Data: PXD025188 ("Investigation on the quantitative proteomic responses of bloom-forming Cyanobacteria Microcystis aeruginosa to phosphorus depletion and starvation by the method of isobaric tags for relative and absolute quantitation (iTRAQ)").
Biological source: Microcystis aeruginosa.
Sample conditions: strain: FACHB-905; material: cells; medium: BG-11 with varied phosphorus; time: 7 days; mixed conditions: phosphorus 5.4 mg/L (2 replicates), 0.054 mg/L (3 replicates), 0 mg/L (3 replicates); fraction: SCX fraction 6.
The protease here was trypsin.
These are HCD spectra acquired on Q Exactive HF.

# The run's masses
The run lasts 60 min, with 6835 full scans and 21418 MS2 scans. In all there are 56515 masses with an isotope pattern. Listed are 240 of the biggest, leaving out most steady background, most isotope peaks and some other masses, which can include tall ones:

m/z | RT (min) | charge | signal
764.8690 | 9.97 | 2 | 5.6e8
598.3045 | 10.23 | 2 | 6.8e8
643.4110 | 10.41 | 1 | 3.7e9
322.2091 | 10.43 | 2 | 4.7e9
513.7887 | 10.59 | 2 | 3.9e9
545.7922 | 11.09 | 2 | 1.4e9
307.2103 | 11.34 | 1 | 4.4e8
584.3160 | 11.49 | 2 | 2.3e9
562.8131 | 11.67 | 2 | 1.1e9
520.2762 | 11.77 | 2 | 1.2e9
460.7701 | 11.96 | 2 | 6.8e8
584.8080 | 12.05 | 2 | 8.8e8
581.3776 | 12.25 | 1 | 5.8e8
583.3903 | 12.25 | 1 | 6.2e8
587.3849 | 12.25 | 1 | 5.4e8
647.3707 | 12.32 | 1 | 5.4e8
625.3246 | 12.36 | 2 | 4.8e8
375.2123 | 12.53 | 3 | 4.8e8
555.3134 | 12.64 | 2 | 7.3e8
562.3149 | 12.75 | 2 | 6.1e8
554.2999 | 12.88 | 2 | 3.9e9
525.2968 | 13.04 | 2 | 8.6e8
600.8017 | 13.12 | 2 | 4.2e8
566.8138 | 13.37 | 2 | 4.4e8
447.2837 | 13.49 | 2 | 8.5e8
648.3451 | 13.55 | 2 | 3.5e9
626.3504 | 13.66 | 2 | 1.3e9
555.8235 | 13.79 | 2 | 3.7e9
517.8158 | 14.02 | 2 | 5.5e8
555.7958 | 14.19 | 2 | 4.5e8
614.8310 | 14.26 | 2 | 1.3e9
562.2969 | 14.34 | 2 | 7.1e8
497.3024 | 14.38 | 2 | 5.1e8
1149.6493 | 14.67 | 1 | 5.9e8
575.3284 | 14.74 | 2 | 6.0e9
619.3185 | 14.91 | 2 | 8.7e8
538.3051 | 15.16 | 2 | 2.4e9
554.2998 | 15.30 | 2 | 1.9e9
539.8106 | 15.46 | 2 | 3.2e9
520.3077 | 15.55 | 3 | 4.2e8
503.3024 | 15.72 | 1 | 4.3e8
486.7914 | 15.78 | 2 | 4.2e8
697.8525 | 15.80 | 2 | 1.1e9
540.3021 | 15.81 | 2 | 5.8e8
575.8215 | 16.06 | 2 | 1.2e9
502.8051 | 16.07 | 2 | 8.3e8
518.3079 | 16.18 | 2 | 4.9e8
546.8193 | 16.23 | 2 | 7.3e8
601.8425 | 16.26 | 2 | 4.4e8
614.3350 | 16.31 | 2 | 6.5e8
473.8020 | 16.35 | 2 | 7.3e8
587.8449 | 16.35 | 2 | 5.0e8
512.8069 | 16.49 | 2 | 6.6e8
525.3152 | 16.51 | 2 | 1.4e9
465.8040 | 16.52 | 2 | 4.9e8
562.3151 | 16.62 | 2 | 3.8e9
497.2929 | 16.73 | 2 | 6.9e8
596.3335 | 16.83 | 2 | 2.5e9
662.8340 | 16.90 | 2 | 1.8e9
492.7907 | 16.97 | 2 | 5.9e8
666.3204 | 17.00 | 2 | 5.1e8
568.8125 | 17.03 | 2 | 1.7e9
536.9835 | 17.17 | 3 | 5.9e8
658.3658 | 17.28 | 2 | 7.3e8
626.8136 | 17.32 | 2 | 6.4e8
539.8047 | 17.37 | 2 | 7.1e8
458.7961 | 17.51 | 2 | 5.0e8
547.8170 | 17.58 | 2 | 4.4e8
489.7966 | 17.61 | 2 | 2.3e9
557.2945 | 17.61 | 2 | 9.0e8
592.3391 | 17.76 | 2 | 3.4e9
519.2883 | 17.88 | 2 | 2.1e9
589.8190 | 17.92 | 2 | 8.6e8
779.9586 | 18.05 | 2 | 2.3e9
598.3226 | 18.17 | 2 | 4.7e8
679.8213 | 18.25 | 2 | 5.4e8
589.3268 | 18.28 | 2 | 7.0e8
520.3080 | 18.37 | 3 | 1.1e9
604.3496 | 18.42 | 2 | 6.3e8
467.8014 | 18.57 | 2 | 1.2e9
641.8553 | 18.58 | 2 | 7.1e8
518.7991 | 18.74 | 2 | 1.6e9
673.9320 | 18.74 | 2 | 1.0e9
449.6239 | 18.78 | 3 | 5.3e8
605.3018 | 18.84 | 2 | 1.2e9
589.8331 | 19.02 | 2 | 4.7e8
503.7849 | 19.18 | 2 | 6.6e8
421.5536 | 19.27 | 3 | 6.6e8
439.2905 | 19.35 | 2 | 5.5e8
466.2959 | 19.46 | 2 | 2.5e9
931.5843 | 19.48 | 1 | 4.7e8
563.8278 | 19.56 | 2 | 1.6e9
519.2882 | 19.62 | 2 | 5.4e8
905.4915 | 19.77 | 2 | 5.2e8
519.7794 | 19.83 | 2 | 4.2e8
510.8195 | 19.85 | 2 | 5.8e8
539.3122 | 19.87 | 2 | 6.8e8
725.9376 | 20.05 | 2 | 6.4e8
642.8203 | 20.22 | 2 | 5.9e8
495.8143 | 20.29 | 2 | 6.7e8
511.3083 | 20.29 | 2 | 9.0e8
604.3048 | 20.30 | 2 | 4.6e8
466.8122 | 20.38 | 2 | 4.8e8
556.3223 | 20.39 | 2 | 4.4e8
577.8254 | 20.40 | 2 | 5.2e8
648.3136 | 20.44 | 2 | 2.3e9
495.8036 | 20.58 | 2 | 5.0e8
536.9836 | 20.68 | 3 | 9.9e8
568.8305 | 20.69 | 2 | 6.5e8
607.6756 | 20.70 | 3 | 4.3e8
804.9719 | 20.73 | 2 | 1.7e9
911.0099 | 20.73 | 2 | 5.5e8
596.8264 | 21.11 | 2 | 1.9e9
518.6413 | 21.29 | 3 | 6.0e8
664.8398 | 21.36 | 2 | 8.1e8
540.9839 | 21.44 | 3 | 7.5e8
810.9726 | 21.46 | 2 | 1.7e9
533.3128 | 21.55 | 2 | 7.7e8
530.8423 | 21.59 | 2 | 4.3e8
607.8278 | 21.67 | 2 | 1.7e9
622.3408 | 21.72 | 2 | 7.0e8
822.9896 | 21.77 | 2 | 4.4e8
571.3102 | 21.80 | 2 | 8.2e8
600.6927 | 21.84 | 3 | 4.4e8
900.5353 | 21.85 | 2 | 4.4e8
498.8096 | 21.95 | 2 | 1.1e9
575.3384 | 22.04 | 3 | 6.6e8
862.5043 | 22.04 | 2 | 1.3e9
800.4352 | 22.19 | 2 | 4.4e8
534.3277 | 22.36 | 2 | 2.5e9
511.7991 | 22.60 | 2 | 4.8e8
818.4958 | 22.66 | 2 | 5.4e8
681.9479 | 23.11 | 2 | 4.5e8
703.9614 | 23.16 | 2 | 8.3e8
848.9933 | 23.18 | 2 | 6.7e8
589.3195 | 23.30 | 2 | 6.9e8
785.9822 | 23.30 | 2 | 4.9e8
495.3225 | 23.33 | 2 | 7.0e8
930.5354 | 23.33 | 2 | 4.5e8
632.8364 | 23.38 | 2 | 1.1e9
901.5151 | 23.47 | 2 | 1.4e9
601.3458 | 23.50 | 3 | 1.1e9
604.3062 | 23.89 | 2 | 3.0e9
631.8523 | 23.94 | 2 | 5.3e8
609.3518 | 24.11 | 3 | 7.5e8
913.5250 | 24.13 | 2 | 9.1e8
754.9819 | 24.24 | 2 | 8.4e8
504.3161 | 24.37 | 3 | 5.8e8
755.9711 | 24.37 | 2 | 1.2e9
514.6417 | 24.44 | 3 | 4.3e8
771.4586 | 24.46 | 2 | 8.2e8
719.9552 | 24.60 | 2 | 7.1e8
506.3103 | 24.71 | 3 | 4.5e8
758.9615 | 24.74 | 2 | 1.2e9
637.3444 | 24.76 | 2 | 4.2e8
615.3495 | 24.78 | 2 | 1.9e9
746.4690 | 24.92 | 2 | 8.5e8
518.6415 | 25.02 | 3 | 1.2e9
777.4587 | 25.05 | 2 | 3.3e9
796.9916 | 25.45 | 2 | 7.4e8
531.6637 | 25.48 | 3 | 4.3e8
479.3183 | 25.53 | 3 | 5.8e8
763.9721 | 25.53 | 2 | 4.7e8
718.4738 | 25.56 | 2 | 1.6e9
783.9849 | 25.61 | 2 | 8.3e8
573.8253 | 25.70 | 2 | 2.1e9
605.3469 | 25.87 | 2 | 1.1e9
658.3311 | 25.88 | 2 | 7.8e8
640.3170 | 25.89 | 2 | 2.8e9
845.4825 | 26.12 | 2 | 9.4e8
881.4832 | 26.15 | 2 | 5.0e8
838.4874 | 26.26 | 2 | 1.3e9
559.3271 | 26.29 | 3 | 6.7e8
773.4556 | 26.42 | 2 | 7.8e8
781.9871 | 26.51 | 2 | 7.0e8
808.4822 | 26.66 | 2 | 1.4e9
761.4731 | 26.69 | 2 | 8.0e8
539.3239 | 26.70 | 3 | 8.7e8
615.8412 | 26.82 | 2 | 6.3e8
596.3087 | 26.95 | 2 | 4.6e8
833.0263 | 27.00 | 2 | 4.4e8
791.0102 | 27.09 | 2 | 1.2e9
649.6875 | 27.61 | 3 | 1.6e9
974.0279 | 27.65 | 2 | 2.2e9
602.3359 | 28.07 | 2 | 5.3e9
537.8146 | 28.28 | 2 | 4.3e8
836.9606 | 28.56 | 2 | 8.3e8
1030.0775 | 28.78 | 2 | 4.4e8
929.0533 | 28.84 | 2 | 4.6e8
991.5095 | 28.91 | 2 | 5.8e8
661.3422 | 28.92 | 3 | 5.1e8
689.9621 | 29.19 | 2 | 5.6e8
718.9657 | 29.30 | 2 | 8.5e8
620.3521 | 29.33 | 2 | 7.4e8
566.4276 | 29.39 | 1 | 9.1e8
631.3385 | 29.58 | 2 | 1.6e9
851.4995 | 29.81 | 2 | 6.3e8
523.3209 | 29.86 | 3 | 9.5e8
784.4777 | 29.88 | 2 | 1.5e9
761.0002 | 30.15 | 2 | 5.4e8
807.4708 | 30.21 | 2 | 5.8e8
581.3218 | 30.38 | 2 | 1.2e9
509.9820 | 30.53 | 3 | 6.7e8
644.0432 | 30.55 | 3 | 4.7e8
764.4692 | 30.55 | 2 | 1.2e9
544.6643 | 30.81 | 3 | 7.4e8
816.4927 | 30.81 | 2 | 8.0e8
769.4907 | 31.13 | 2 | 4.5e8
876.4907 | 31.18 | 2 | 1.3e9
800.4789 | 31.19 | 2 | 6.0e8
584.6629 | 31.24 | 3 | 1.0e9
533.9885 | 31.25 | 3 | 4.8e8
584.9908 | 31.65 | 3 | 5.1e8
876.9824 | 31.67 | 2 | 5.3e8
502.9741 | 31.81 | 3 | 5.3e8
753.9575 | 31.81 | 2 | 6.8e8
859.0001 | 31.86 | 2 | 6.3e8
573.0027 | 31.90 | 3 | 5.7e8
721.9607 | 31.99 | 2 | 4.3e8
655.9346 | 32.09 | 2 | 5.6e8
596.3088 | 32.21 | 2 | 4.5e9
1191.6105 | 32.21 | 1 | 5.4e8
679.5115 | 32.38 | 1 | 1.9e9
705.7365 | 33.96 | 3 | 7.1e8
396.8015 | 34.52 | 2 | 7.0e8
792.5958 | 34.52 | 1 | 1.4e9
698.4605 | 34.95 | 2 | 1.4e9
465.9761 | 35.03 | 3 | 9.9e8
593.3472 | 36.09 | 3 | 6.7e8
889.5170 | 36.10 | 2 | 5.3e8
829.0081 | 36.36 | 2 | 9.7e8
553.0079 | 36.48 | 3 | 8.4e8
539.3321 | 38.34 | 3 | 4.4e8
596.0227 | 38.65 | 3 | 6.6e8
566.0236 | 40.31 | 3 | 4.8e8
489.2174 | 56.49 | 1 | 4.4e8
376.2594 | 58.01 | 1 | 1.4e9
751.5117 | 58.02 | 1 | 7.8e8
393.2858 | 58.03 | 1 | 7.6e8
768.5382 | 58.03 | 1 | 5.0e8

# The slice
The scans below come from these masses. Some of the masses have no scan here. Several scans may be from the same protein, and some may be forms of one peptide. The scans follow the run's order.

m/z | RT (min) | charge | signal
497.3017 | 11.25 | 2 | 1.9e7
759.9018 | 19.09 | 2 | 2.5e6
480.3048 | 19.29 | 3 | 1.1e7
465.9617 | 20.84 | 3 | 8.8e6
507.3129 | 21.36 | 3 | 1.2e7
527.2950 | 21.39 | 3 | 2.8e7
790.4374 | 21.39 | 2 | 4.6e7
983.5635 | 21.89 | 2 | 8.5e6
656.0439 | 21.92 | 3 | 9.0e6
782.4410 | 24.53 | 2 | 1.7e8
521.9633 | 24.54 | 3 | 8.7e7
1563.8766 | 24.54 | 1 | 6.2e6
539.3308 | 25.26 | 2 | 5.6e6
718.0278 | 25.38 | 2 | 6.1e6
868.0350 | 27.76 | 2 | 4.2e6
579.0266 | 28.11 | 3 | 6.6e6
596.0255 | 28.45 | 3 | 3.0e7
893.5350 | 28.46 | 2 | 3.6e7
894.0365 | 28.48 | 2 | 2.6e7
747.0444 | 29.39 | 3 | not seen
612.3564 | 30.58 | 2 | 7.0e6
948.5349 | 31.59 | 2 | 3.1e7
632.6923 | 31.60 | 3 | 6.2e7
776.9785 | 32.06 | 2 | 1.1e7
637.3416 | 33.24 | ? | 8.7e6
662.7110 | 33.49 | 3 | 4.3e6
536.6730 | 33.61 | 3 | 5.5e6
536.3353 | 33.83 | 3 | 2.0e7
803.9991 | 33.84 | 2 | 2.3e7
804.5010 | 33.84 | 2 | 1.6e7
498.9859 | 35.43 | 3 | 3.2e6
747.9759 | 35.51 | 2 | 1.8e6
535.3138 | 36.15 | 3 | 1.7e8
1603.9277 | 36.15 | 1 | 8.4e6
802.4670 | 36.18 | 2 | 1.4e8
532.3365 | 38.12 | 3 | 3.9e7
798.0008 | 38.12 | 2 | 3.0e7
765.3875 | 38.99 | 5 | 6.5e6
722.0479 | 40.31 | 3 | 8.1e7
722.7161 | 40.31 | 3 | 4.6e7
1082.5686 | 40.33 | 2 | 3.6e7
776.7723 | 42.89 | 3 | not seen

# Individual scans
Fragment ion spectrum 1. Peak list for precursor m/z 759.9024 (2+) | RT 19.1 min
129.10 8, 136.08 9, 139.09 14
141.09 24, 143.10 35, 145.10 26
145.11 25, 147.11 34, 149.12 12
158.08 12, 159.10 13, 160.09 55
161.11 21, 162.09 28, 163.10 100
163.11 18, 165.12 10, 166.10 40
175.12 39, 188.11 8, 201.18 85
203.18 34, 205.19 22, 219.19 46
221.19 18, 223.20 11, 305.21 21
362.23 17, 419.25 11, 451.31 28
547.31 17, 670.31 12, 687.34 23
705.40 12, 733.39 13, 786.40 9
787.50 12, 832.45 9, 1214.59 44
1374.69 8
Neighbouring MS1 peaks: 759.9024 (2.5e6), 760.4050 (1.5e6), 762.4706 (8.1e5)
Assigned peaks: 175.12 (y1) | 687.34 (y6) | 305.21 (tag ion) | 547.31 (b3) | 362.23 (b1) | 733.39 (b4) | 705.40 (a4) | 670.31 (y6-NH3) | 419.25 (b2) | 832.45 (b5) | 786.40 (y7)
Putative IDs:
1. [+304.2054]-GGQWVGPTQER	99%

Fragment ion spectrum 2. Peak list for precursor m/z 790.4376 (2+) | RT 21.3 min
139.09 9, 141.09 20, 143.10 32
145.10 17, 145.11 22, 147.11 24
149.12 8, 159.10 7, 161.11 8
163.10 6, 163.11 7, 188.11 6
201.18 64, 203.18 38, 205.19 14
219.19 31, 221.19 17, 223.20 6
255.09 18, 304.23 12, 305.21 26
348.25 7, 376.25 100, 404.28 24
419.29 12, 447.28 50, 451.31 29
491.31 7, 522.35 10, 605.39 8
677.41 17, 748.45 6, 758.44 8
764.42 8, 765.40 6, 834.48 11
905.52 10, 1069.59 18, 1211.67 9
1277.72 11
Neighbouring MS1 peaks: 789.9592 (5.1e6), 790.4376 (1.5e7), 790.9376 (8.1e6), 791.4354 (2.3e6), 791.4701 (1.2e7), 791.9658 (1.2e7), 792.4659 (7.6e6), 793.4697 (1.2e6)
Assigned peaks: 376.25 (b1) | 447.28 (b2) | 451.31 (y1) | 305.21 (tag ion) | 1069.59 (y7-CH4SO) | 419.29 (a2) | 522.35 (y2) | 605.39 (y3-CH4SO) | 758.44 (prec-CH4SO²⁺) | 764.42 (b5) | 348.25 (a1)
Putative IDs:
1. [+304.2054]-AAPGYFM[+15.9949]AK[+304.2054]	99%

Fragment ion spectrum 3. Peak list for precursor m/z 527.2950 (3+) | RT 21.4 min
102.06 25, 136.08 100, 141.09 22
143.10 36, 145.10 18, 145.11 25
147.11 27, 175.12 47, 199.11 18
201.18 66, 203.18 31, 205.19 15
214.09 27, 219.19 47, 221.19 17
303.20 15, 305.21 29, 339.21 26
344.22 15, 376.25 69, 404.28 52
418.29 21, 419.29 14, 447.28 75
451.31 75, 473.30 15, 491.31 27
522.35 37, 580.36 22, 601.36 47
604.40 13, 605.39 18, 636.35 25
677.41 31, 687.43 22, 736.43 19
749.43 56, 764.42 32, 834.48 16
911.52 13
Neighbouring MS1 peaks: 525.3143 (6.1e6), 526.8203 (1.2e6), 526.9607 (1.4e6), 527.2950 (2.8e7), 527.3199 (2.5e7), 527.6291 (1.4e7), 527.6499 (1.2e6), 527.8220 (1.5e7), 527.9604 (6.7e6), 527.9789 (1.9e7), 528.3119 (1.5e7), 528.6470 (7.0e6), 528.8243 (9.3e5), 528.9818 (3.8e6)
The same neutral mass as scan 2, at another charge and at about the same time. Recurring here: that scan's b1, b2, b5, y1 and y2.
Assigned peaks: 136.08 (Imm-Y) | 451.31 (y1) | 447.28 (b2) | 376.25 (b1) | 601.36 (b4) | 522.35 (y2) | 764.42 (b5) | 305.21 (tag ion) | 736.43 (a5) | 605.39 (y3-CH4SO) | 419.29 (a2)
Putative IDs:
1. [+304.2054]-AAPGYFM[+15.9949]AK[+304.2054]	99%

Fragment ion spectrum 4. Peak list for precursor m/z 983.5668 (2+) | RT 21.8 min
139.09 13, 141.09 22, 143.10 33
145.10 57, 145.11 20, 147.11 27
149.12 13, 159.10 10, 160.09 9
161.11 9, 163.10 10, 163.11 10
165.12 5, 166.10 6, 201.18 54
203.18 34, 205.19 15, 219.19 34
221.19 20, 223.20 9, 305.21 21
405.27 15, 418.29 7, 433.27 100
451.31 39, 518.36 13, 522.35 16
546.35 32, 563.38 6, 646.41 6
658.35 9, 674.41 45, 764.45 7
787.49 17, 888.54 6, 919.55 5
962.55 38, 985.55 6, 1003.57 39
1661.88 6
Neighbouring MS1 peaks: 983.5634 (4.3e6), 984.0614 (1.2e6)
Assigned peaks: 433.27 (b1) | 674.41 (b3) | 1003.57 (b6) | 451.31 (y1) | 962.55 (y6) | 546.35 (b2) | 305.21 (tag ion) | 787.49 (b4) | 522.35 (y2) | 405.27 (a1) | 518.36 (a2) | 764.45 (y4) | 888.54 (b5) | 985.55 (b6-H2O) | 646.41 (a3)
Putative IDs:
1. [+304.2054]-QLQITDPTNQAK[+304.2054] isolated at M+1	99%

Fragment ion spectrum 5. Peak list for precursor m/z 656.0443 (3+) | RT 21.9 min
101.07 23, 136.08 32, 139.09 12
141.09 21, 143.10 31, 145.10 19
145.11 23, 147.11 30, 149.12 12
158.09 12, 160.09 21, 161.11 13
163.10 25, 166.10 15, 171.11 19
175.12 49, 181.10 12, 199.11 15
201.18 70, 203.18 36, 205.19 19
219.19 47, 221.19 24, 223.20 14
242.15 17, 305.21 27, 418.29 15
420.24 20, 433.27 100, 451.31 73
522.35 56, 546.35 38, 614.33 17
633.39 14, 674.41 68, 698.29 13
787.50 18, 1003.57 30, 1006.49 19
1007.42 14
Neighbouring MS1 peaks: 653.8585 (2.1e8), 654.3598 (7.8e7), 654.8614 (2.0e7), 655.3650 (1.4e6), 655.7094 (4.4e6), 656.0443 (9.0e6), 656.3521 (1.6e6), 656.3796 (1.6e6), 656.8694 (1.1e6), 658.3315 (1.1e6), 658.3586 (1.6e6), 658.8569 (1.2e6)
Assigned peaks: 433.27 (b1) | 451.31 (y1) | 674.41 (b3) | 522.35 (y2) | 546.35 (b2) | 1003.57 (b6) | 305.21 (tag ion) | 101.07 (Imm-Q) | 787.50 (b4) | 633.39 (y3-NH3)
Putative IDs:
1. [+304.2054]-QLQITDPTNQAK[+304.2054] isolated at M+1	95%

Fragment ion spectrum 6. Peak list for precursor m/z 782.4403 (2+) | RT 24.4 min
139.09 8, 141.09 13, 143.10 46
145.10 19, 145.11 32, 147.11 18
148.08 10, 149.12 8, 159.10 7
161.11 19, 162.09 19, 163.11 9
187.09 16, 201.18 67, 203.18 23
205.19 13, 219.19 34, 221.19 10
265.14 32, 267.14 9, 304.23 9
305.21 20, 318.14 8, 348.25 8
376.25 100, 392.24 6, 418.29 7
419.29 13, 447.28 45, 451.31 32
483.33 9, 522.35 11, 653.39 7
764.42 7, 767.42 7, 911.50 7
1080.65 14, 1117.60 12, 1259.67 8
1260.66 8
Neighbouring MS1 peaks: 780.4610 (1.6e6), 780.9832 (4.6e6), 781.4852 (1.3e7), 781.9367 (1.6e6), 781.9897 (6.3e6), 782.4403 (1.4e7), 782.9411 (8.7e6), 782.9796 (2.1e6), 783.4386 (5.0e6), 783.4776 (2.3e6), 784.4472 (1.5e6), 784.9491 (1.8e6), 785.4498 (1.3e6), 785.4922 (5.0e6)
Compared with scan 2, the neutral mass is about 15.99 Da lighter. Recurring here: that scan's b1, b2, b5, y1 and y2.
Assigned peaks: 376.25 (b1) | 447.28 (b2) | 451.31 (y1) | 305.21 (tag ion) | 419.29 (a2) | 1117.60 (y7) | 522.35 (y2) | 348.25 (a1) | 318.14 (PGY internal) | 764.42 (b5) | 653.39 (y3) | 911.50 (b6)
Putative IDs:
1. [+304.2054]-AAPGYFMAK[+304.2054]	99%

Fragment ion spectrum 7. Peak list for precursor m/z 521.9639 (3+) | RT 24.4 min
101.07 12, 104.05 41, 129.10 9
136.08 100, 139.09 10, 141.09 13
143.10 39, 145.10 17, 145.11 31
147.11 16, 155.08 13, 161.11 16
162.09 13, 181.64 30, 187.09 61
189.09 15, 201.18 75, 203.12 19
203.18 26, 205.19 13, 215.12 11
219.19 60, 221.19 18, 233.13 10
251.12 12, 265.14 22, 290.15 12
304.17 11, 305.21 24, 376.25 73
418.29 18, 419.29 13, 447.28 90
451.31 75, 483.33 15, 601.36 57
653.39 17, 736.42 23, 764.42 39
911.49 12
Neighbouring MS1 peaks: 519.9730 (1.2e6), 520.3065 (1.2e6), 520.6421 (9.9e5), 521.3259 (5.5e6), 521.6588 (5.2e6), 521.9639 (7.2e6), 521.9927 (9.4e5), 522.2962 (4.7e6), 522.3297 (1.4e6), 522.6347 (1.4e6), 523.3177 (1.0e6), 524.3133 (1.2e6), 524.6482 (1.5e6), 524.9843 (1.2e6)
Same neutral mass as scan 6, in a different charge state and at about the same time. The peaks in common include scan 6's b1, b2, b5, b6, y1 and y3.
Assigned peaks: 136.08 (Imm-Y) | 447.28 (b2) | 451.31 (y1) | 376.25 (b1) | 601.36 (b4) | 104.05 (Imm-M) | 764.42 (b5) | 305.21 (tag ion) | 736.42 (a5) | 653.39 (y3) | 419.29 (a2) | 155.08 (PG internal) | 911.49 (b6)
Putative IDs:
1. [+304.2054]-AAPGYFMAK[+304.2054]	99%

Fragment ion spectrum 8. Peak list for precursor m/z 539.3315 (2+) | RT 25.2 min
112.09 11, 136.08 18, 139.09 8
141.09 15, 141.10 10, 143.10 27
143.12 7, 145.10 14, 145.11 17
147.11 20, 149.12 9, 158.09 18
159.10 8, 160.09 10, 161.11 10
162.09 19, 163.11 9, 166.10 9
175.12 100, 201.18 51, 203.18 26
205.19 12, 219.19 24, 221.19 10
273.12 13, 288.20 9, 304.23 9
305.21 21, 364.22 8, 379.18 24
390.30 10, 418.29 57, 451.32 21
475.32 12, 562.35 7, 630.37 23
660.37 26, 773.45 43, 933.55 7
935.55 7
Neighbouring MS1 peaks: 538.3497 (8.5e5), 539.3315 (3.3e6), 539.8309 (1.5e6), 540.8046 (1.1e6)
Assigned peaks: 175.12 (y1) | 418.29 (b1) | 660.37 (y6) | 158.09 (y1-NH3) | 273.12 (y2-NH3) | 475.32 (b2) | 112.09 (Imm-R-NH3) | 390.30 (a1)
Putative IDs:
1. [+304.2054]-LGLSLDR	65%
2. [+304.2054]-LSGIIDR	15%
3. something unlisted	20%

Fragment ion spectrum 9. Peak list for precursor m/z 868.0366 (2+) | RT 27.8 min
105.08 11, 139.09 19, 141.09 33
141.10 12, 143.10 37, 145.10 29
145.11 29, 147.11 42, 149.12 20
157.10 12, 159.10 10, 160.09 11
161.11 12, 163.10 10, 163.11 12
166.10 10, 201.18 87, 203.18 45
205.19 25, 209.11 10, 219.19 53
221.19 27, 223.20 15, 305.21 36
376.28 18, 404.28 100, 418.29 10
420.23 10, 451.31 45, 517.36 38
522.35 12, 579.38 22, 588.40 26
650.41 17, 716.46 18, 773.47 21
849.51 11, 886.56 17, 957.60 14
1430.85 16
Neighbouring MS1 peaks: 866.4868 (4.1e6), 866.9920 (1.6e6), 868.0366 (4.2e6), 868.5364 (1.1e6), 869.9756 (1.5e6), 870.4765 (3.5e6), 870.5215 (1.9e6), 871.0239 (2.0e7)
Assigned peaks: 404.28 (b1) | 451.31 (y1) | 517.36 (b2) | 305.21 (tag ion) | 588.40 (b3) | 579.38 (y3) | 773.47 (b5) | 376.28 (a1) | 716.46 (b4) | 650.41 (y4) | 886.56 (b6) | 957.60 (b7) | 522.35 (y2) | 849.51 (y6)
Putative IDs:
1. [+304.2054]-VLAQGLAQAGAK[+304.2054]	99%

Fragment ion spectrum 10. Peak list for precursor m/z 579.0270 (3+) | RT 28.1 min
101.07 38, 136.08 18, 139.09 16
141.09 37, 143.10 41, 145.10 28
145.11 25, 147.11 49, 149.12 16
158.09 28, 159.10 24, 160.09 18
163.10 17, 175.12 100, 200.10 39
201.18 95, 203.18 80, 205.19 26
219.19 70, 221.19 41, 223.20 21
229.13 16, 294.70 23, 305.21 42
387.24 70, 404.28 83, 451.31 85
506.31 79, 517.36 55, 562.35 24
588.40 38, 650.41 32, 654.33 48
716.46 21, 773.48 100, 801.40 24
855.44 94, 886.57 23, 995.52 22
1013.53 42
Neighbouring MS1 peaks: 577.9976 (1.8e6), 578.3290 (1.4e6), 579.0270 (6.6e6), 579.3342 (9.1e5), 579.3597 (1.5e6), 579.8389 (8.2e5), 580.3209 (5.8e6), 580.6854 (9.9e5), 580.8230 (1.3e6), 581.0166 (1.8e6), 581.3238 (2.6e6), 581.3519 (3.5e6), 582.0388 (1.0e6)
The same neutral mass as scan 9, in a different charge state and at about the same time. The peaks in common include that scan's b1, b2, b3, b4, b5, b6, y1 and y4.
Assigned peaks: 773.48 (b5) | 451.31 (y1) | 404.28 (b1) | 517.36 (b2) | 305.21 (tag ion) | 200.10 (AGA internal) | 588.40 (b3) | 101.07 (Imm-Q) | 650.41 (y4) | 562.35 (y3-NH3) | 886.57 (b6) | 716.46 (b4)
Putative IDs:
1. [+304.2054]-VLAQGLAQAGAK[+304.2054]	99%

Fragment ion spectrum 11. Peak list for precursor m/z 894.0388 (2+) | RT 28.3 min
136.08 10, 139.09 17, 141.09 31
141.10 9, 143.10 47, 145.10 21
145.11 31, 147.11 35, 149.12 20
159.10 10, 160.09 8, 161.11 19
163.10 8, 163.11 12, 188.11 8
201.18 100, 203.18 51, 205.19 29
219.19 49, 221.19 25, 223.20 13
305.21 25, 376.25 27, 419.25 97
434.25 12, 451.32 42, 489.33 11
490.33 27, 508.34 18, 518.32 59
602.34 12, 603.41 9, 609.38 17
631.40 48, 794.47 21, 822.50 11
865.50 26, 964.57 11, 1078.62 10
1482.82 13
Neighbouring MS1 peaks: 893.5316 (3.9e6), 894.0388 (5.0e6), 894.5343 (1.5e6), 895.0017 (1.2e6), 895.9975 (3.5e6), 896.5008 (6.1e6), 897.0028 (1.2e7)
Assigned peaks: 419.25 (b1) | 518.32 (b2) | 631.40 (b3) | 451.32 (y1) | 490.33 (a2) | 865.50 (b5) | 305.21 (tag ion) | 794.47 (b4) | 508.34 (y2) | 609.38 (y3) | 964.57 (b6) | 822.50 (y5) | 1078.62 (b7) | 136.08 (Imm-Y) | 603.41 (a3)
Putative IDs:
1. [+304.2054]-NVLYAVNVTGK[+304.2054] isolated at M+1	99%

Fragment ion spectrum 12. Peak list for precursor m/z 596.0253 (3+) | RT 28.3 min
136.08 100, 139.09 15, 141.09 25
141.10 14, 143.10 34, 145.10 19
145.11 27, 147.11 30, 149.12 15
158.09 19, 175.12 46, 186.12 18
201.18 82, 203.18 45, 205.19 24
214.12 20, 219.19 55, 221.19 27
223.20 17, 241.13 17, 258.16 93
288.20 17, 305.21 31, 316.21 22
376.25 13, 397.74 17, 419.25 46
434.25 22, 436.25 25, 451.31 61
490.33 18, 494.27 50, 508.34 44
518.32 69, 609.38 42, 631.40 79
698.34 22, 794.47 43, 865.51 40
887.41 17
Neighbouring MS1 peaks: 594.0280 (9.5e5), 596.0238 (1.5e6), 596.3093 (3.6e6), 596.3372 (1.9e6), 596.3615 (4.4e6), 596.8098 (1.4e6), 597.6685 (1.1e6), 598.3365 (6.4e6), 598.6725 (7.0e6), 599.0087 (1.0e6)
Assigned peaks: 136.08 (Imm-Y) | 631.40 (b3) | 518.32 (b2) | 451.31 (y1) | 419.25 (b1) | 508.34 (y2) | 794.47 (b4) | 609.38 (y3) | 865.51 (b5) | 305.21 (tag ion) | 490.33 (a2)
Putative IDs:
1. [+304.2054]-NVLYAVNVTGK[+304.2054]	99%

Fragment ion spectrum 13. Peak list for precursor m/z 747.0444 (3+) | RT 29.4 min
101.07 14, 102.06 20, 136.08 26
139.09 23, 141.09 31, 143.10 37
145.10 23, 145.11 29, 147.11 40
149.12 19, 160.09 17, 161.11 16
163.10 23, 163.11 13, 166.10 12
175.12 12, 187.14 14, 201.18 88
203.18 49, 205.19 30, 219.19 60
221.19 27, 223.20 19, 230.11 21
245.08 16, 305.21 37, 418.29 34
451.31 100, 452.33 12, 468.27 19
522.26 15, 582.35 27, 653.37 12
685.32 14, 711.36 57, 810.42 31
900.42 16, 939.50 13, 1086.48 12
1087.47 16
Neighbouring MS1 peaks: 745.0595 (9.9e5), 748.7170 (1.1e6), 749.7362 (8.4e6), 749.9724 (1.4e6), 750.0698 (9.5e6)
Assigned peaks: 451.31 (y1) | 305.21 (tag ion) | 582.35 (y2) | 136.08 (Imm-Y) | 102.06 (Imm-E) | 900.42 (b5) | 522.26 (b2) | 685.32 (b3) | 101.07 (Imm-Q) | 939.50 (y5) | 1086.48 (b7)
Putative IDs:
1. [+304.2054]-GC[+57.0215]YSQGETIDELMK[+304.2054]	99%

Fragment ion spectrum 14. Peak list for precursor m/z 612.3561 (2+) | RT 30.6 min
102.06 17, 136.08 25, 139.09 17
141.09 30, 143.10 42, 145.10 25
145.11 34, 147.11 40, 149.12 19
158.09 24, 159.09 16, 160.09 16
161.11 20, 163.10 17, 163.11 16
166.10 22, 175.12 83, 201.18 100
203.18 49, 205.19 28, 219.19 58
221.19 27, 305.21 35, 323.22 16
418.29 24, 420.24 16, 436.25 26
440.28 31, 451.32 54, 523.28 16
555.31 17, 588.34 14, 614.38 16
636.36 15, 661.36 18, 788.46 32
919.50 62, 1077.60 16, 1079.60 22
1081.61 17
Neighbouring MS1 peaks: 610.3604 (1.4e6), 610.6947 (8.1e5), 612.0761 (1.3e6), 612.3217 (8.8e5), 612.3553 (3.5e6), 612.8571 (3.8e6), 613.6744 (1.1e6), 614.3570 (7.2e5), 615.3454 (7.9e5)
Assigned peaks: 175.12 (y1) | 305.21 (tag ion) | 788.46 (y7) | 436.25 (b1) | 158.09 (y1-NH3) | 523.28 (b2) | 636.36 (b3) | 588.34 (y5)
Putative IDs:
1. [+304.2054]-MSILNSVR	95%

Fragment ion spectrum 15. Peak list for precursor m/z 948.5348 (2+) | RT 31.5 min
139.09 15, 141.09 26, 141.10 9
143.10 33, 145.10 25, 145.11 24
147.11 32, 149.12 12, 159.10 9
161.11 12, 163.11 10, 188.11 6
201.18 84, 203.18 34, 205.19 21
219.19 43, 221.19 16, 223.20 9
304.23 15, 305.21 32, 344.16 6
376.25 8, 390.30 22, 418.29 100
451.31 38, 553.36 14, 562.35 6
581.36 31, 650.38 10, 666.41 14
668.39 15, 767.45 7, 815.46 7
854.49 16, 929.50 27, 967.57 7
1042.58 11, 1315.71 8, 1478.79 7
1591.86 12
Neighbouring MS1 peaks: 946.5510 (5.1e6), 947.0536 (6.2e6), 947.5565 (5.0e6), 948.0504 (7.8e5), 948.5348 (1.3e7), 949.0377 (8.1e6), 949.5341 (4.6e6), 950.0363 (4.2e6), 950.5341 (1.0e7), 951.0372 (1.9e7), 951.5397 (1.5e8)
Assigned peaks: 418.29 (b1) | 451.31 (y1) | 581.36 (b2) | 929.50 (b5) | 390.30 (a1) | 854.49 (y5) | 668.39 (b3) | 666.41 (y3) | 553.36 (a2) | 1042.58 (b6) | 650.38 (b3-H2O) | 1315.71 (y9) | 767.45 (y4) | 967.57 (y6) | 1478.79 (y10) | 815.46 (b4) | 562.35 (y2-NH3)
Putative IDs:
1. [+304.2054]-LYSFNLSTSQK[+304.2054]	99%

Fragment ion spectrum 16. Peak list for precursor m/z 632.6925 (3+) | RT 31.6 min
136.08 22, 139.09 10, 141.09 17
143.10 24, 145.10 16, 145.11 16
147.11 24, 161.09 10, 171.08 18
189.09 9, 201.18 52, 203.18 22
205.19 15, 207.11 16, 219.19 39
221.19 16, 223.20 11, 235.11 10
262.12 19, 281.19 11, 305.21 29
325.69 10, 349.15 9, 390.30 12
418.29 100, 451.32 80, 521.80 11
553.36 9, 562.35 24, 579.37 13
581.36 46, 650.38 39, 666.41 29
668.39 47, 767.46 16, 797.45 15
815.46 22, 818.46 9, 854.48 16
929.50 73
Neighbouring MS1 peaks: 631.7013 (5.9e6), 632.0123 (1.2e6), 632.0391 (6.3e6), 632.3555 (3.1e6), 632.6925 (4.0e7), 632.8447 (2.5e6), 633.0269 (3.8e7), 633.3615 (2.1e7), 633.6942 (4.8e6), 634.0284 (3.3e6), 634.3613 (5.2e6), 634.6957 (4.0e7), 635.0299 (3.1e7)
The same neutral mass as scan 15, at another charge and at about the same time. Shared peaks include scan 15's b2, b3, b4, b5, y1, y3, y4 and y5.
Assigned peaks: 418.29 (b1) | 451.32 (y1) | 929.50 (b5) | 668.39 (b3) | 581.36 (b2) | 650.38 (b3-H2O) | 666.41 (y3) | 305.21 (tag ion) | 562.35 (y2-NH3) | 136.08 (Imm-Y) | 815.46 (b4) | 262.12 (FN internal) | 171.08 (ST-H2O internal) | 854.48 (y5) | 767.46 (y4) | 207.11 (SF-CO internal) | 797.45 (b4-H2O) | 579.37 (y2) | 390.30 (a1) | 235.11 (SF internal) | 161.09 (ST-CO internal) | 349.15 (SFN internal) | 189.09 (ST internal) | 553.36 (a2)
Putative IDs:
1. [+304.2054]-LYSFNLSTSQK[+304.2054]	99%

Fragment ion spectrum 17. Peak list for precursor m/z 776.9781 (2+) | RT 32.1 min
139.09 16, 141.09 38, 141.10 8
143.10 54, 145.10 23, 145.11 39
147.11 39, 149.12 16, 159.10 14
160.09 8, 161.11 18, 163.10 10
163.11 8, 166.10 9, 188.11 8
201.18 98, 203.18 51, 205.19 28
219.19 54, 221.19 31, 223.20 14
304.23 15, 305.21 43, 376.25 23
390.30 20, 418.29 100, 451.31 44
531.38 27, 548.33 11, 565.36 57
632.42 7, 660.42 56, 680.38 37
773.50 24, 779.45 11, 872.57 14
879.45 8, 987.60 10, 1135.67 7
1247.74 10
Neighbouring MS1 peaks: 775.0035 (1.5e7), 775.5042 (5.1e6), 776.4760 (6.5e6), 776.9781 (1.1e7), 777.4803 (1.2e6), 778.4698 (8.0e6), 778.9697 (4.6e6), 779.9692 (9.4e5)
Assigned peaks: 418.29 (b1) | 565.36 (y2) | 660.42 (b3) | 451.31 (y1) | 305.21 (tag ion) | 680.38 (y3) | 390.30 (a1) | 872.57 (b5) | 548.33 (y2-NH3) | 987.60 (b6) | 632.42 (a3)
Putative IDs:
1. [+304.2054]-IELVLDNK[+304.2054] isolated at M+1	65%
2. [+304.2054]-IELLVDNK[+304.2054] isolated at M+1	30%

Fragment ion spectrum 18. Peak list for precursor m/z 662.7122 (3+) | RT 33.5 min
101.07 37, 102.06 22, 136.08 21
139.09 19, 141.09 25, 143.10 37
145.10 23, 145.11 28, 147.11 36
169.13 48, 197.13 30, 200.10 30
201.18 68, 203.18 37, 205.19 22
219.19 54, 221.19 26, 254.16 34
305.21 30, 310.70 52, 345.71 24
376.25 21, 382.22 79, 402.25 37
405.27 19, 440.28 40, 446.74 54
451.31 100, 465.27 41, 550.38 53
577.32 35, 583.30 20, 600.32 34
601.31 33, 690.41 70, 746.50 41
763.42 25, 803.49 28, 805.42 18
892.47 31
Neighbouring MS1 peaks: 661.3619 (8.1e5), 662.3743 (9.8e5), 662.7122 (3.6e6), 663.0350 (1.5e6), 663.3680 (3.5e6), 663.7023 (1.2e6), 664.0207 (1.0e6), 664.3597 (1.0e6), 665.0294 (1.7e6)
Assigned peaks: no ion series assigned
Putative IDs: no peptide assigned

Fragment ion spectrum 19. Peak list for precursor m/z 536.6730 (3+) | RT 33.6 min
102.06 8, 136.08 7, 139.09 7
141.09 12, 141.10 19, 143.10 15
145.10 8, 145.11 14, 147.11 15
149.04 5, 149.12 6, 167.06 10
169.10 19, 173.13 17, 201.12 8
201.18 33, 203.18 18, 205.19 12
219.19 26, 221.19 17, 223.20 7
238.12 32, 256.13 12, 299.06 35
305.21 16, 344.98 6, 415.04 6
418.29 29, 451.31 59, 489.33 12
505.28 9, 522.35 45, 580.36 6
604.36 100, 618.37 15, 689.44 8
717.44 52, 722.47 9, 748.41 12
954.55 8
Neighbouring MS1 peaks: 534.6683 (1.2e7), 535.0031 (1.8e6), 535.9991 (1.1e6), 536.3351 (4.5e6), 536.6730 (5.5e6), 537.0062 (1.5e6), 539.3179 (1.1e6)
Assigned peaks: 604.36 (b3) | 451.31 (y1) | 717.44 (b4) | 522.35 (y2) | 238.12 (PAS-H2O internal) | 418.29 (b1) | 141.10 (PA-CO internal) | 169.10 (PA internal) | 173.13 (SL-CO internal) | 305.21 (tag ion) | 489.33 (b2) | 256.13 (PAS internal) | 722.47 (y4) | 201.12 (SL internal) | 689.44 (a4) | 954.55 (b7-H2O)
Putative IDs:
1. [+304.2054]-LADLPASLAK[+304.2054] isolated at M+1	99%

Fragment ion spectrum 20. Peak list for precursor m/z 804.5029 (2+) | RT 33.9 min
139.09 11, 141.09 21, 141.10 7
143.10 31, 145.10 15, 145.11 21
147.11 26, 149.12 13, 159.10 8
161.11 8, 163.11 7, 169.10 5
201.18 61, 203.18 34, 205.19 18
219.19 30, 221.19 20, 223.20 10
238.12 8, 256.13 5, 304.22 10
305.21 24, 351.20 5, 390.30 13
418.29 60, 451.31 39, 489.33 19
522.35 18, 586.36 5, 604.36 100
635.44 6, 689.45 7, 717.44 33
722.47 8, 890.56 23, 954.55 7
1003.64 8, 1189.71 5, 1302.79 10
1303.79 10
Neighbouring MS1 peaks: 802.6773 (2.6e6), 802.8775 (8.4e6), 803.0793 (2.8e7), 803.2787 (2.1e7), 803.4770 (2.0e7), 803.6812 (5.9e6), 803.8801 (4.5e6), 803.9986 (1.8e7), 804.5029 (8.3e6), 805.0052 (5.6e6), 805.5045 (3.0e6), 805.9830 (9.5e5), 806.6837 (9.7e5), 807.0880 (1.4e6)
Assigned peaks: 604.36 (b3) | 418.29 (b1) | 451.31 (y1) | 717.44 (b4) | 305.21 (tag ion) | 890.56 (y6) | 489.33 (b2) | 522.35 (y2) | 390.30 (a1) | 1003.64 (y7) | 238.12 (PAS-H2O internal) | 722.47 (y4) | 689.45 (a4) | 954.55 (b7-H2O) | 141.10 (PA-CO internal) | 635.44 (y3) | 169.10 (PA internal) | 1189.71 (y9) | 256.13 (PAS internal)
Putative IDs:
1. [+304.2054]-LADLPASLAK[+304.2054] isolated at M+1	99%

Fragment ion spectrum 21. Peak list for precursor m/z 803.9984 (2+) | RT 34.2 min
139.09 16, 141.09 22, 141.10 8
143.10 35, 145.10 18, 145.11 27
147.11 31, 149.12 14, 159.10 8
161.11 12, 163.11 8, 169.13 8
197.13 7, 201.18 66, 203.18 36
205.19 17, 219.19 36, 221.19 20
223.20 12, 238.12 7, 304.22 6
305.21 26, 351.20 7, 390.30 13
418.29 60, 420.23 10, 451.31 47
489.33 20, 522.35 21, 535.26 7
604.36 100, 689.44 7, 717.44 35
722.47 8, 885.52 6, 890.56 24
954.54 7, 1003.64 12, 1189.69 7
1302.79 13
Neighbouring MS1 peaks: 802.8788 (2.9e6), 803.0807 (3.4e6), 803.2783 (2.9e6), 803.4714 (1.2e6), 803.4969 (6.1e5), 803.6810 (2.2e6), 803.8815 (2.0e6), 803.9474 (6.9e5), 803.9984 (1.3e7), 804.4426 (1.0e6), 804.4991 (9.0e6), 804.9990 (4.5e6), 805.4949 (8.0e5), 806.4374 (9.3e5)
Assigned peaks: 604.36 (b3) | 418.29 (b1) | 451.31 (y1) | 717.44 (b4) | 305.21 (tag ion) | 890.56 (y6) | 522.35 (y2) | 489.33 (b2) | 390.30 (a1) | 1003.64 (y7) | 722.47 (y4) | 1189.69 (y9) | 689.44 (a4) | 954.54 (b7-H2O) | 885.52 (b6)
Putative IDs:
1. [+304.2054]-LADLPASLAK[+304.2054]	99%

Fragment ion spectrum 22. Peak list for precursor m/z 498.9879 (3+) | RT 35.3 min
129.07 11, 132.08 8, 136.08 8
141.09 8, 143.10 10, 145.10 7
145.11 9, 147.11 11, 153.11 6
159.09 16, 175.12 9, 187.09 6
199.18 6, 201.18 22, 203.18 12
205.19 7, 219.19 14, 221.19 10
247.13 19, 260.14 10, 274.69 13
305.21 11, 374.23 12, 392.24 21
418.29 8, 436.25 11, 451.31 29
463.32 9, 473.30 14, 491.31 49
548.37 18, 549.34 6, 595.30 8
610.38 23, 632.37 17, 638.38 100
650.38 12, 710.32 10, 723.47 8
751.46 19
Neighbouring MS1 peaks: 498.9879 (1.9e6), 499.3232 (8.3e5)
Assigned peaks: 451.31 (y1) | 548.37 (y2) | 632.37 (b3-H2O) | 274.69 (y2²⁺) | 650.38 (b3) | 436.25 (b1) | 305.21 (tag ion) | 549.34 (b2)
Putative IDs:
1. [+304.2054]-MLTIALPK[+304.2054]	95%

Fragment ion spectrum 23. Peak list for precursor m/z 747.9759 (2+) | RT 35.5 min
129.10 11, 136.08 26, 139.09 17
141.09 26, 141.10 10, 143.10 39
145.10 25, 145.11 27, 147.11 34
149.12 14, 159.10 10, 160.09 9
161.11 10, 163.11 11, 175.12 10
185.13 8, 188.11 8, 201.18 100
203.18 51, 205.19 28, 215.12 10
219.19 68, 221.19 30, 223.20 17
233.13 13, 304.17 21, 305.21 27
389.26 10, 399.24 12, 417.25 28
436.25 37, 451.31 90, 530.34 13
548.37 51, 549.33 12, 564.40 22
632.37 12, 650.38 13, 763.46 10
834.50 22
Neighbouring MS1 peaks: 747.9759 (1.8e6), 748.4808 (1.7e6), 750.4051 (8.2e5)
Same neutral mass as scan 22, at another charge and at about the same time. Recurring here: scan 22's b1, b3, y1 and y2.
Assigned peaks: 451.31 (y1) | 548.37 (y2) | 436.25 (b1) | 305.21 (tag ion) | 834.50 (b5) | 650.38 (b3) | 632.37 (b3-H2O) | 763.46 (b4)
Putative IDs:
1. [+304.2054]-MLTIALPK[+304.2054]	99%

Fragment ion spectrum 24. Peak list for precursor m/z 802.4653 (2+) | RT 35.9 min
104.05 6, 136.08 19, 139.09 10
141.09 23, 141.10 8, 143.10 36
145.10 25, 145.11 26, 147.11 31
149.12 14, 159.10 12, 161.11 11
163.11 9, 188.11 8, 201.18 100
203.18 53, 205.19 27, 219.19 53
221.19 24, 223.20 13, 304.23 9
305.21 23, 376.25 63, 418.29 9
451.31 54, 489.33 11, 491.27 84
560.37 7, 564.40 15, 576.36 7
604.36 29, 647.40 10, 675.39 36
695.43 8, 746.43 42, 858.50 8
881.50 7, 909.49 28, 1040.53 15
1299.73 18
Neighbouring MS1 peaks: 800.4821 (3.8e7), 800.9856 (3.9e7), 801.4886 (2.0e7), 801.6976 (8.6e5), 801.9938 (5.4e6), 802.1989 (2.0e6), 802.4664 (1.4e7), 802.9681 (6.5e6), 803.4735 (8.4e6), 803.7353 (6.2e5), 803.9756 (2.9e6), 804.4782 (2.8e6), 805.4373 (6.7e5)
Assigned peaks: 491.27 (b2) | 376.25 (b1) | 451.31 (y1) | 746.43 (b5) | 675.39 (b4) | 604.36 (b3) | 909.49 (b6) | 305.21 (tag ion) | 136.08 (Imm-Y) | 564.40 (y2) | 1040.53 (b7) | 647.40 (a4) | 858.50 (y4) | 695.43 (y3) | 881.50 (a6) | 576.36 (a3) | 104.05 (Imm-M)
Putative IDs:
1. [+304.2054]-ADLAAYMLK[+304.2054]	99%

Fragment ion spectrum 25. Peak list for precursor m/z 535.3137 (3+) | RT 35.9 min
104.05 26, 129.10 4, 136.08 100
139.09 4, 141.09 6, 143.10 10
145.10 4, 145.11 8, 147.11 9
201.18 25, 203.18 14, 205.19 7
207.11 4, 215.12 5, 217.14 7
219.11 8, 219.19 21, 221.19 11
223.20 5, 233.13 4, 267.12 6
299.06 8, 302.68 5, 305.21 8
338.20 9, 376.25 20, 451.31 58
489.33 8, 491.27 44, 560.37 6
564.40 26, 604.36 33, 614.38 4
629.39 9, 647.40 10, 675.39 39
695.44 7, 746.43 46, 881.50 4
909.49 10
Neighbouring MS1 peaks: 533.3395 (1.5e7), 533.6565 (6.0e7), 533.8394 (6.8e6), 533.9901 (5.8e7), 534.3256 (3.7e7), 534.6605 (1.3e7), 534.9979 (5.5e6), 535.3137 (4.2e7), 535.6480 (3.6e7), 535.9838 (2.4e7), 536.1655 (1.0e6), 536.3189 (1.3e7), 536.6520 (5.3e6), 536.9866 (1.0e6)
Same neutral mass as scan 24, at another charge and at about the same time. Recurring here: that scan's b2, b3, b4, b5, b6, y1, y2 and y3.
Assigned peaks: 136.08 (Imm-Y) | 451.31 (y1) | 746.43 (b5) | 491.27 (b2) | 675.39 (b4) | 604.36 (b3) | 564.40 (y2) | 104.05 (Imm-M) | 376.25 (b1) | 909.49 (b6) | 647.40 (a4) | 305.21 (tag ion) | 695.44 (y3) | 881.50 (a6)
Putative IDs:
1. [+304.2054]-ADLAAYMLK[+304.2054]	99%

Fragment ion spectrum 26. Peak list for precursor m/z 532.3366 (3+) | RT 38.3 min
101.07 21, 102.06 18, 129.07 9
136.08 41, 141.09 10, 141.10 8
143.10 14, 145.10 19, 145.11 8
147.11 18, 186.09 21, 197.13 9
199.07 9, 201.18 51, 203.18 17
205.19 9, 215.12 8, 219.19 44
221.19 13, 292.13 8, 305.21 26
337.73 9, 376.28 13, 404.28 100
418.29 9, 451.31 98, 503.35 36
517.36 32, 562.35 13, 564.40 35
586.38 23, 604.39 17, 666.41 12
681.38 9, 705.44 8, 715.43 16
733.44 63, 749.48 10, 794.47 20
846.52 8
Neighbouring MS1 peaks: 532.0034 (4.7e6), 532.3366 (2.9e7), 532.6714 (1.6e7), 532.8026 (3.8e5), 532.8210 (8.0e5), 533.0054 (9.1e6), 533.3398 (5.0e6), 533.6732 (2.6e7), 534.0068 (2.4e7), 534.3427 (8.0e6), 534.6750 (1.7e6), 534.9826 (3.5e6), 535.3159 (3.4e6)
Assigned peaks: 404.28 (b1) | 451.31 (y1) | 733.44 (b4) | 564.40 (y2) | 517.36 (b2) | 305.21 (tag ion) | 586.38 (b3-H2O) | 101.07 (Imm-Q) | 186.09 (GQ internal) | 102.06 (Imm-E) | 604.39 (b3) | 715.43 (b4-H2O) | 376.28 (a1) | 749.48 (y4) | 705.44 (a4) | 846.52 (b5)
Putative IDs:
1. [+304.2054]-VLSELGQLK[+304.2054]	99%

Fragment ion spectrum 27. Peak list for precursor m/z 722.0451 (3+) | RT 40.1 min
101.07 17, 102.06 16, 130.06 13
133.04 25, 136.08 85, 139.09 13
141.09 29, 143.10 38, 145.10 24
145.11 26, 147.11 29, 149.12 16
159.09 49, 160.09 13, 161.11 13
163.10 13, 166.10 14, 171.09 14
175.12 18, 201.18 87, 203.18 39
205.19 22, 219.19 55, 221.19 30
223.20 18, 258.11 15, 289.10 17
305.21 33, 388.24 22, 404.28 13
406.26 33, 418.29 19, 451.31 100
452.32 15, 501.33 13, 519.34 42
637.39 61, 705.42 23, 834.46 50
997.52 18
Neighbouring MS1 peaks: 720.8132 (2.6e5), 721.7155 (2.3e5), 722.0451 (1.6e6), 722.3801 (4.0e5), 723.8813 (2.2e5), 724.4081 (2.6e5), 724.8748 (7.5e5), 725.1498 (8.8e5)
Assigned peaks: 451.31 (y1) | 136.08 (Imm-Y) | 637.39 (y2) | 834.46 (b4) | 159.09 (Imm-W) | 519.34 (b2) | 305.21 (tag ion) | 406.26 (b1) | 133.04 (Imm-C(cam)) | 705.42 (b3) | 997.52 (b5) | 101.07 (Imm-Q) | 102.06 (Imm-E) | 501.33 (b2-H2O)
Putative IDs:
1. [+304.2054]-TIWEYC[+57.0215]QEIWK[+304.2054]	99%

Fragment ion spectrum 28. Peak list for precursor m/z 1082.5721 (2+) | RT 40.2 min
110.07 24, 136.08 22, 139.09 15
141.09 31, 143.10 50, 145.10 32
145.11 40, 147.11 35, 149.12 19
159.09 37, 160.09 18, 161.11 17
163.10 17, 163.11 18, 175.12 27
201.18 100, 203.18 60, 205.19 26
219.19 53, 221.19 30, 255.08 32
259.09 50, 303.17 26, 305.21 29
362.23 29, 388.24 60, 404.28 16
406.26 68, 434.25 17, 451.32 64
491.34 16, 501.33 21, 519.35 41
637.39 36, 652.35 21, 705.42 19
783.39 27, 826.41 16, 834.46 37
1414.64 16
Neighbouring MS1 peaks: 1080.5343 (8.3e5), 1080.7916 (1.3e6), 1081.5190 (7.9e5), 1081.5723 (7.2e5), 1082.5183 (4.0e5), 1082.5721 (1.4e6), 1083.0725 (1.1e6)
Same neutral mass as scan 27, in a different charge state and at about the same time. The peaks in common include scan 27's b1, b2, b3, b4, y1 and y2.
Assigned peaks: 406.26 (b1) | 451.32 (y1) | 519.35 (b2) | 834.46 (b4) | 159.09 (Imm-W) | 637.39 (y2) | 305.21 (tag ion) | 136.08 (Imm-Y) | 501.33 (b2-H2O) | 705.42 (b3) | 1414.64 (b8) | 491.34 (a2)
Putative IDs:
1. [+304.2054]-TIWEYC[+57.0215]QEIWK[+304.2054]	99%

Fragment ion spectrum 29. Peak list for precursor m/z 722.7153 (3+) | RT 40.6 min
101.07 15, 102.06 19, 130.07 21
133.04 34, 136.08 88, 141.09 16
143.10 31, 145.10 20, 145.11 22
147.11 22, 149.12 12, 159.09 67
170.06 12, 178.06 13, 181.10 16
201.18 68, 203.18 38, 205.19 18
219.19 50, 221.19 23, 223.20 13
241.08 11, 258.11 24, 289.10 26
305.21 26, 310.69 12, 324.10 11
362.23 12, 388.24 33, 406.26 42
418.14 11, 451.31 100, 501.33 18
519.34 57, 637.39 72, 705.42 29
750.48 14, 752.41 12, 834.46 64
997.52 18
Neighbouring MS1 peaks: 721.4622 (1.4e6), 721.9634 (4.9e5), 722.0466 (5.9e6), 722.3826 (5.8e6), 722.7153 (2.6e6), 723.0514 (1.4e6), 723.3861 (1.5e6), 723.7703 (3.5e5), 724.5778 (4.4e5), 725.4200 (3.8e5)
Assigned peaks: 451.31 (y1) | 136.08 (Imm-Y) | 637.39 (y2) | 159.09 (Imm-W) | 834.46 (b4) | 519.34 (b2) | 406.26 (b1) | 133.04 (Imm-C(cam)) | 705.42 (b3) | 289.10 (C[+57.0215]Q internal) | 305.21 (tag ion) | 258.11 (QE internal) | 102.06 (Imm-E) | 501.33 (b2-H2O) | 997.52 (b5) | 101.07 (Imm-Q) | 750.48 (y3) | 310.69 (y2-NH3²⁺) | 324.10 (YC[+57.0215] internal)
Putative IDs:
1. [+304.2054]-TIWEYC[+57.0215]QEIWK[+304.2054] isolated at M+2	95%

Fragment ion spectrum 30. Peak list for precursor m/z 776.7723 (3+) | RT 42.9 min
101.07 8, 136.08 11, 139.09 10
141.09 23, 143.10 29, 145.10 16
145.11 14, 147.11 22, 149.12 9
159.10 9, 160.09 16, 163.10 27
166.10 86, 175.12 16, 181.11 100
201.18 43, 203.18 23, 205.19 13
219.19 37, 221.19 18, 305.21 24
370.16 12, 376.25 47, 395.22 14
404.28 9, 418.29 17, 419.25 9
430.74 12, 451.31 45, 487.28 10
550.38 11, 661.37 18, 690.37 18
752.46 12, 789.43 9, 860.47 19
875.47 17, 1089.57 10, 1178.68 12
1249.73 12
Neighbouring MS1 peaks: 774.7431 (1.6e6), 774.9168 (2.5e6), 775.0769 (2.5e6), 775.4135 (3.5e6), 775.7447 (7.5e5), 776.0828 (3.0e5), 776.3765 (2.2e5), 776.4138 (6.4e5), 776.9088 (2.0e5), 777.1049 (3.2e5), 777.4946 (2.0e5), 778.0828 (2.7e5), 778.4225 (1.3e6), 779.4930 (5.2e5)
Assigned peaks: 451.31 (y1) | 305.21 (tag ion) | 661.37 (b3) | 875.47 (b5) | 550.38 (y2) | 1089.57 (b7) | 419.25 (b1) | 101.07 (Imm-Q)
Putative IDs:
1. [+304.2054]-NIEVDVN[+0.9840]SIFDVQVK[+304.2054]	35%
2. [+304.2054]-NIEVDVNSIFDVQVK[+304.2054] isolated at M+1	35%
3. something unlisted	30%

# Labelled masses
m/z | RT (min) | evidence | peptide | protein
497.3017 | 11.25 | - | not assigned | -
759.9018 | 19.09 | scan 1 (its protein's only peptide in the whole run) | [+304.2054]-GGQWVGPTQER | Putative flavin-containing monoamine oxidase (B0JQX8) (rests on one peptide)
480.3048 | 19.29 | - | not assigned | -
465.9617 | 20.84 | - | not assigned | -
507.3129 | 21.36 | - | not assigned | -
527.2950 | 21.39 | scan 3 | [+304.2054]-AAPGYFM[+15.9949]AK[+304.2054] | Alpha-1,4 glucan phosphorylase (B0JXL3)
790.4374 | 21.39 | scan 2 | [+304.2054]-AAPGYFM[+15.9949]AK[+304.2054] | Alpha-1,4 glucan phosphorylase (B0JXL3)
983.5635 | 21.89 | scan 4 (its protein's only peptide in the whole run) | [+304.2054]-QLQITDPTNQAK[+304.2054] isolated at M+1 | hisG (rests on one peptide)
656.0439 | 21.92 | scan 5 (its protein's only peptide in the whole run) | [+304.2054]-QLQITDPTNQAK[+304.2054] isolated at M+1 | hisG (rests on one peptide)
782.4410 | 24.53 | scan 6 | [+304.2054]-AAPGYFMAK[+304.2054] | Alpha-1,4 glucan phosphorylase (B0JXL3)
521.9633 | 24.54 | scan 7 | [+304.2054]-AAPGYFMAK[+304.2054] | Alpha-1,4 glucan phosphorylase (B0JXL3)
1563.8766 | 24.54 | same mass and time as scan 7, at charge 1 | [+304.2054]-AAPGYFMAK[+304.2054] | Alpha-1,4 glucan phosphorylase (B0JXL3)
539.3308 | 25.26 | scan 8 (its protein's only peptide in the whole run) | [+304.2054]-LGLSLDR (uncertain) | 4-alpha-glucanotransferase (B0JWC1), if the peptide is right (rests on one peptide)
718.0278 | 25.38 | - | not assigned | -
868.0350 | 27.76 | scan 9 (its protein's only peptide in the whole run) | [+304.2054]-VLAQGLAQAGAK[+304.2054] | 3-oxoacyl-[acyl-carrier-protein] reductase like (B0JHR1) (rests on one peptide)
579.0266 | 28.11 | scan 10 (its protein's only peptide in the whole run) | [+304.2054]-VLAQGLAQAGAK[+304.2054] | 3-oxoacyl-[acyl-carrier-protein] reductase like (B0JHR1) (rests on one peptide)
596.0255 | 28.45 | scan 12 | [+304.2054]-NVLYAVNVTGK[+304.2054] | mtnW
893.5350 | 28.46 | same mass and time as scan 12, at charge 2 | [+304.2054]-NVLYAVNVTGK[+304.2054] | mtnW
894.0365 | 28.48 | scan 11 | [+304.2054]-NVLYAVNVTGK[+304.2054] isolated at M+1 | mtnW
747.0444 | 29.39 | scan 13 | [+304.2054]-GC[+57.0215]YSQGETIDELMK[+304.2054] | HicB-like antitoxin of toxin-antitoxin system domain-containing protein (B0JQW0)
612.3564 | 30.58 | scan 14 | [+304.2054]-MSILNSVR | Alpha-1,4 glucan phosphorylase (B0JXL3)
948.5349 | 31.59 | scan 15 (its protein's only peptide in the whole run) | [+304.2054]-LYSFNLSTSQK[+304.2054] | psbP (rests on one peptide)
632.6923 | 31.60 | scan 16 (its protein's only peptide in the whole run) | [+304.2054]-LYSFNLSTSQK[+304.2054] | psbP (rests on one peptide)
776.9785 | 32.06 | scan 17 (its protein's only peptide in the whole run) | [+304.2054]-IELVLDNK[+304.2054] isolated at M+1 (uncertain) | SbsA Ig-like domain-containing protein (B0JM04), if the peptide is right (rests on one peptide)
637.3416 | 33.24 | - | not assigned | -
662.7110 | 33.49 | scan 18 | not assigned | -
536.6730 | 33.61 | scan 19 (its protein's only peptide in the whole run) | [+304.2054]-LADLPASLAK[+304.2054] isolated at M+1 | Succinyl-CoA synthetase alpha chain (B0JJU2) (rests on one peptide)
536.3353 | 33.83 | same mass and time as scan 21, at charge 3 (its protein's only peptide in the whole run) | [+304.2054]-LADLPASLAK[+304.2054] | Succinyl-CoA synthetase alpha chain (B0JJU2) (rests on one peptide)
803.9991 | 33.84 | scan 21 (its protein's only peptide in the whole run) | [+304.2054]-LADLPASLAK[+304.2054] | Succinyl-CoA synthetase alpha chain (B0JJU2) (rests on one peptide)
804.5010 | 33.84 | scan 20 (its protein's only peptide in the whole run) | [+304.2054]-LADLPASLAK[+304.2054] isolated at M+1 | Succinyl-CoA synthetase alpha chain (B0JJU2) (rests on one peptide)
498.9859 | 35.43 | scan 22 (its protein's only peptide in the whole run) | [+304.2054]-MLTIALPK[+304.2054] | hisG (rests on one peptide)
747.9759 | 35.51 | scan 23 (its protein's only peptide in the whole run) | [+304.2054]-MLTIALPK[+304.2054] | hisG (rests on one peptide)
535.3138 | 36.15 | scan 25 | [+304.2054]-ADLAAYMLK[+304.2054] | Alpha-1,4 glucan phosphorylase (B0JXL3)
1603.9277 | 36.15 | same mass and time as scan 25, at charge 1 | [+304.2054]-ADLAAYMLK[+304.2054] | Alpha-1,4 glucan phosphorylase (B0JXL3)
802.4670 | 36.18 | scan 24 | [+304.2054]-ADLAAYMLK[+304.2054] | Alpha-1,4 glucan phosphorylase (B0JXL3)
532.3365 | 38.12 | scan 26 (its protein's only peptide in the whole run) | [+304.2054]-VLSELGQLK[+304.2054] | Na+/H+ antiporter (B0JL34) (rests on one peptide)
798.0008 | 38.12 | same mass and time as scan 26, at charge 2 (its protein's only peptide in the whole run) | [+304.2054]-VLSELGQLK[+304.2054] | Na+/H+ antiporter (B0JL34) (rests on one peptide)
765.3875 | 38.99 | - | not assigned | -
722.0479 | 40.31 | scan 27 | [+304.2054]-TIWEYC[+57.0215]QEIWK[+304.2054] | Alpha-1,4 glucan phosphorylase (B0JXL3)
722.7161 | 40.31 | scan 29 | [+304.2054]-TIWEYC[+57.0215]QEIWK[+304.2054] isolated at M+2 | Alpha-1,4 glucan phosphorylase (B0JXL3)
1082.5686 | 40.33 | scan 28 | [+304.2054]-TIWEYC[+57.0215]QEIWK[+304.2054] | Alpha-1,4 glucan phosphorylase (B0JXL3)
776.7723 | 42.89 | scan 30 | [+304.2054]-NIEVDVN[+0.9840]SIFDVQVK[+304.2054] (only a guess) | Alpha-1,4 glucan phosphorylase (B0JXL3), if the peptide is right

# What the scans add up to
- Scans 2, 3, 6, 7, 14, 24, 25, 27, 28 and 29: 4 peptides of Alpha-1,4 glucan phosphorylase (MAE_20180, B0JXL3). These scans cover residues 547-555, 613-621, 804-811 and 820-830 of its 840 residues. Scan 30 may belong here too.
- Scans 4, 5, 22 and 23: 2 peptides of ATP phosphoribosyltransferase (hisG, B0JK88). These scans cover residues 1-8 and 36-47 of its 216 residues.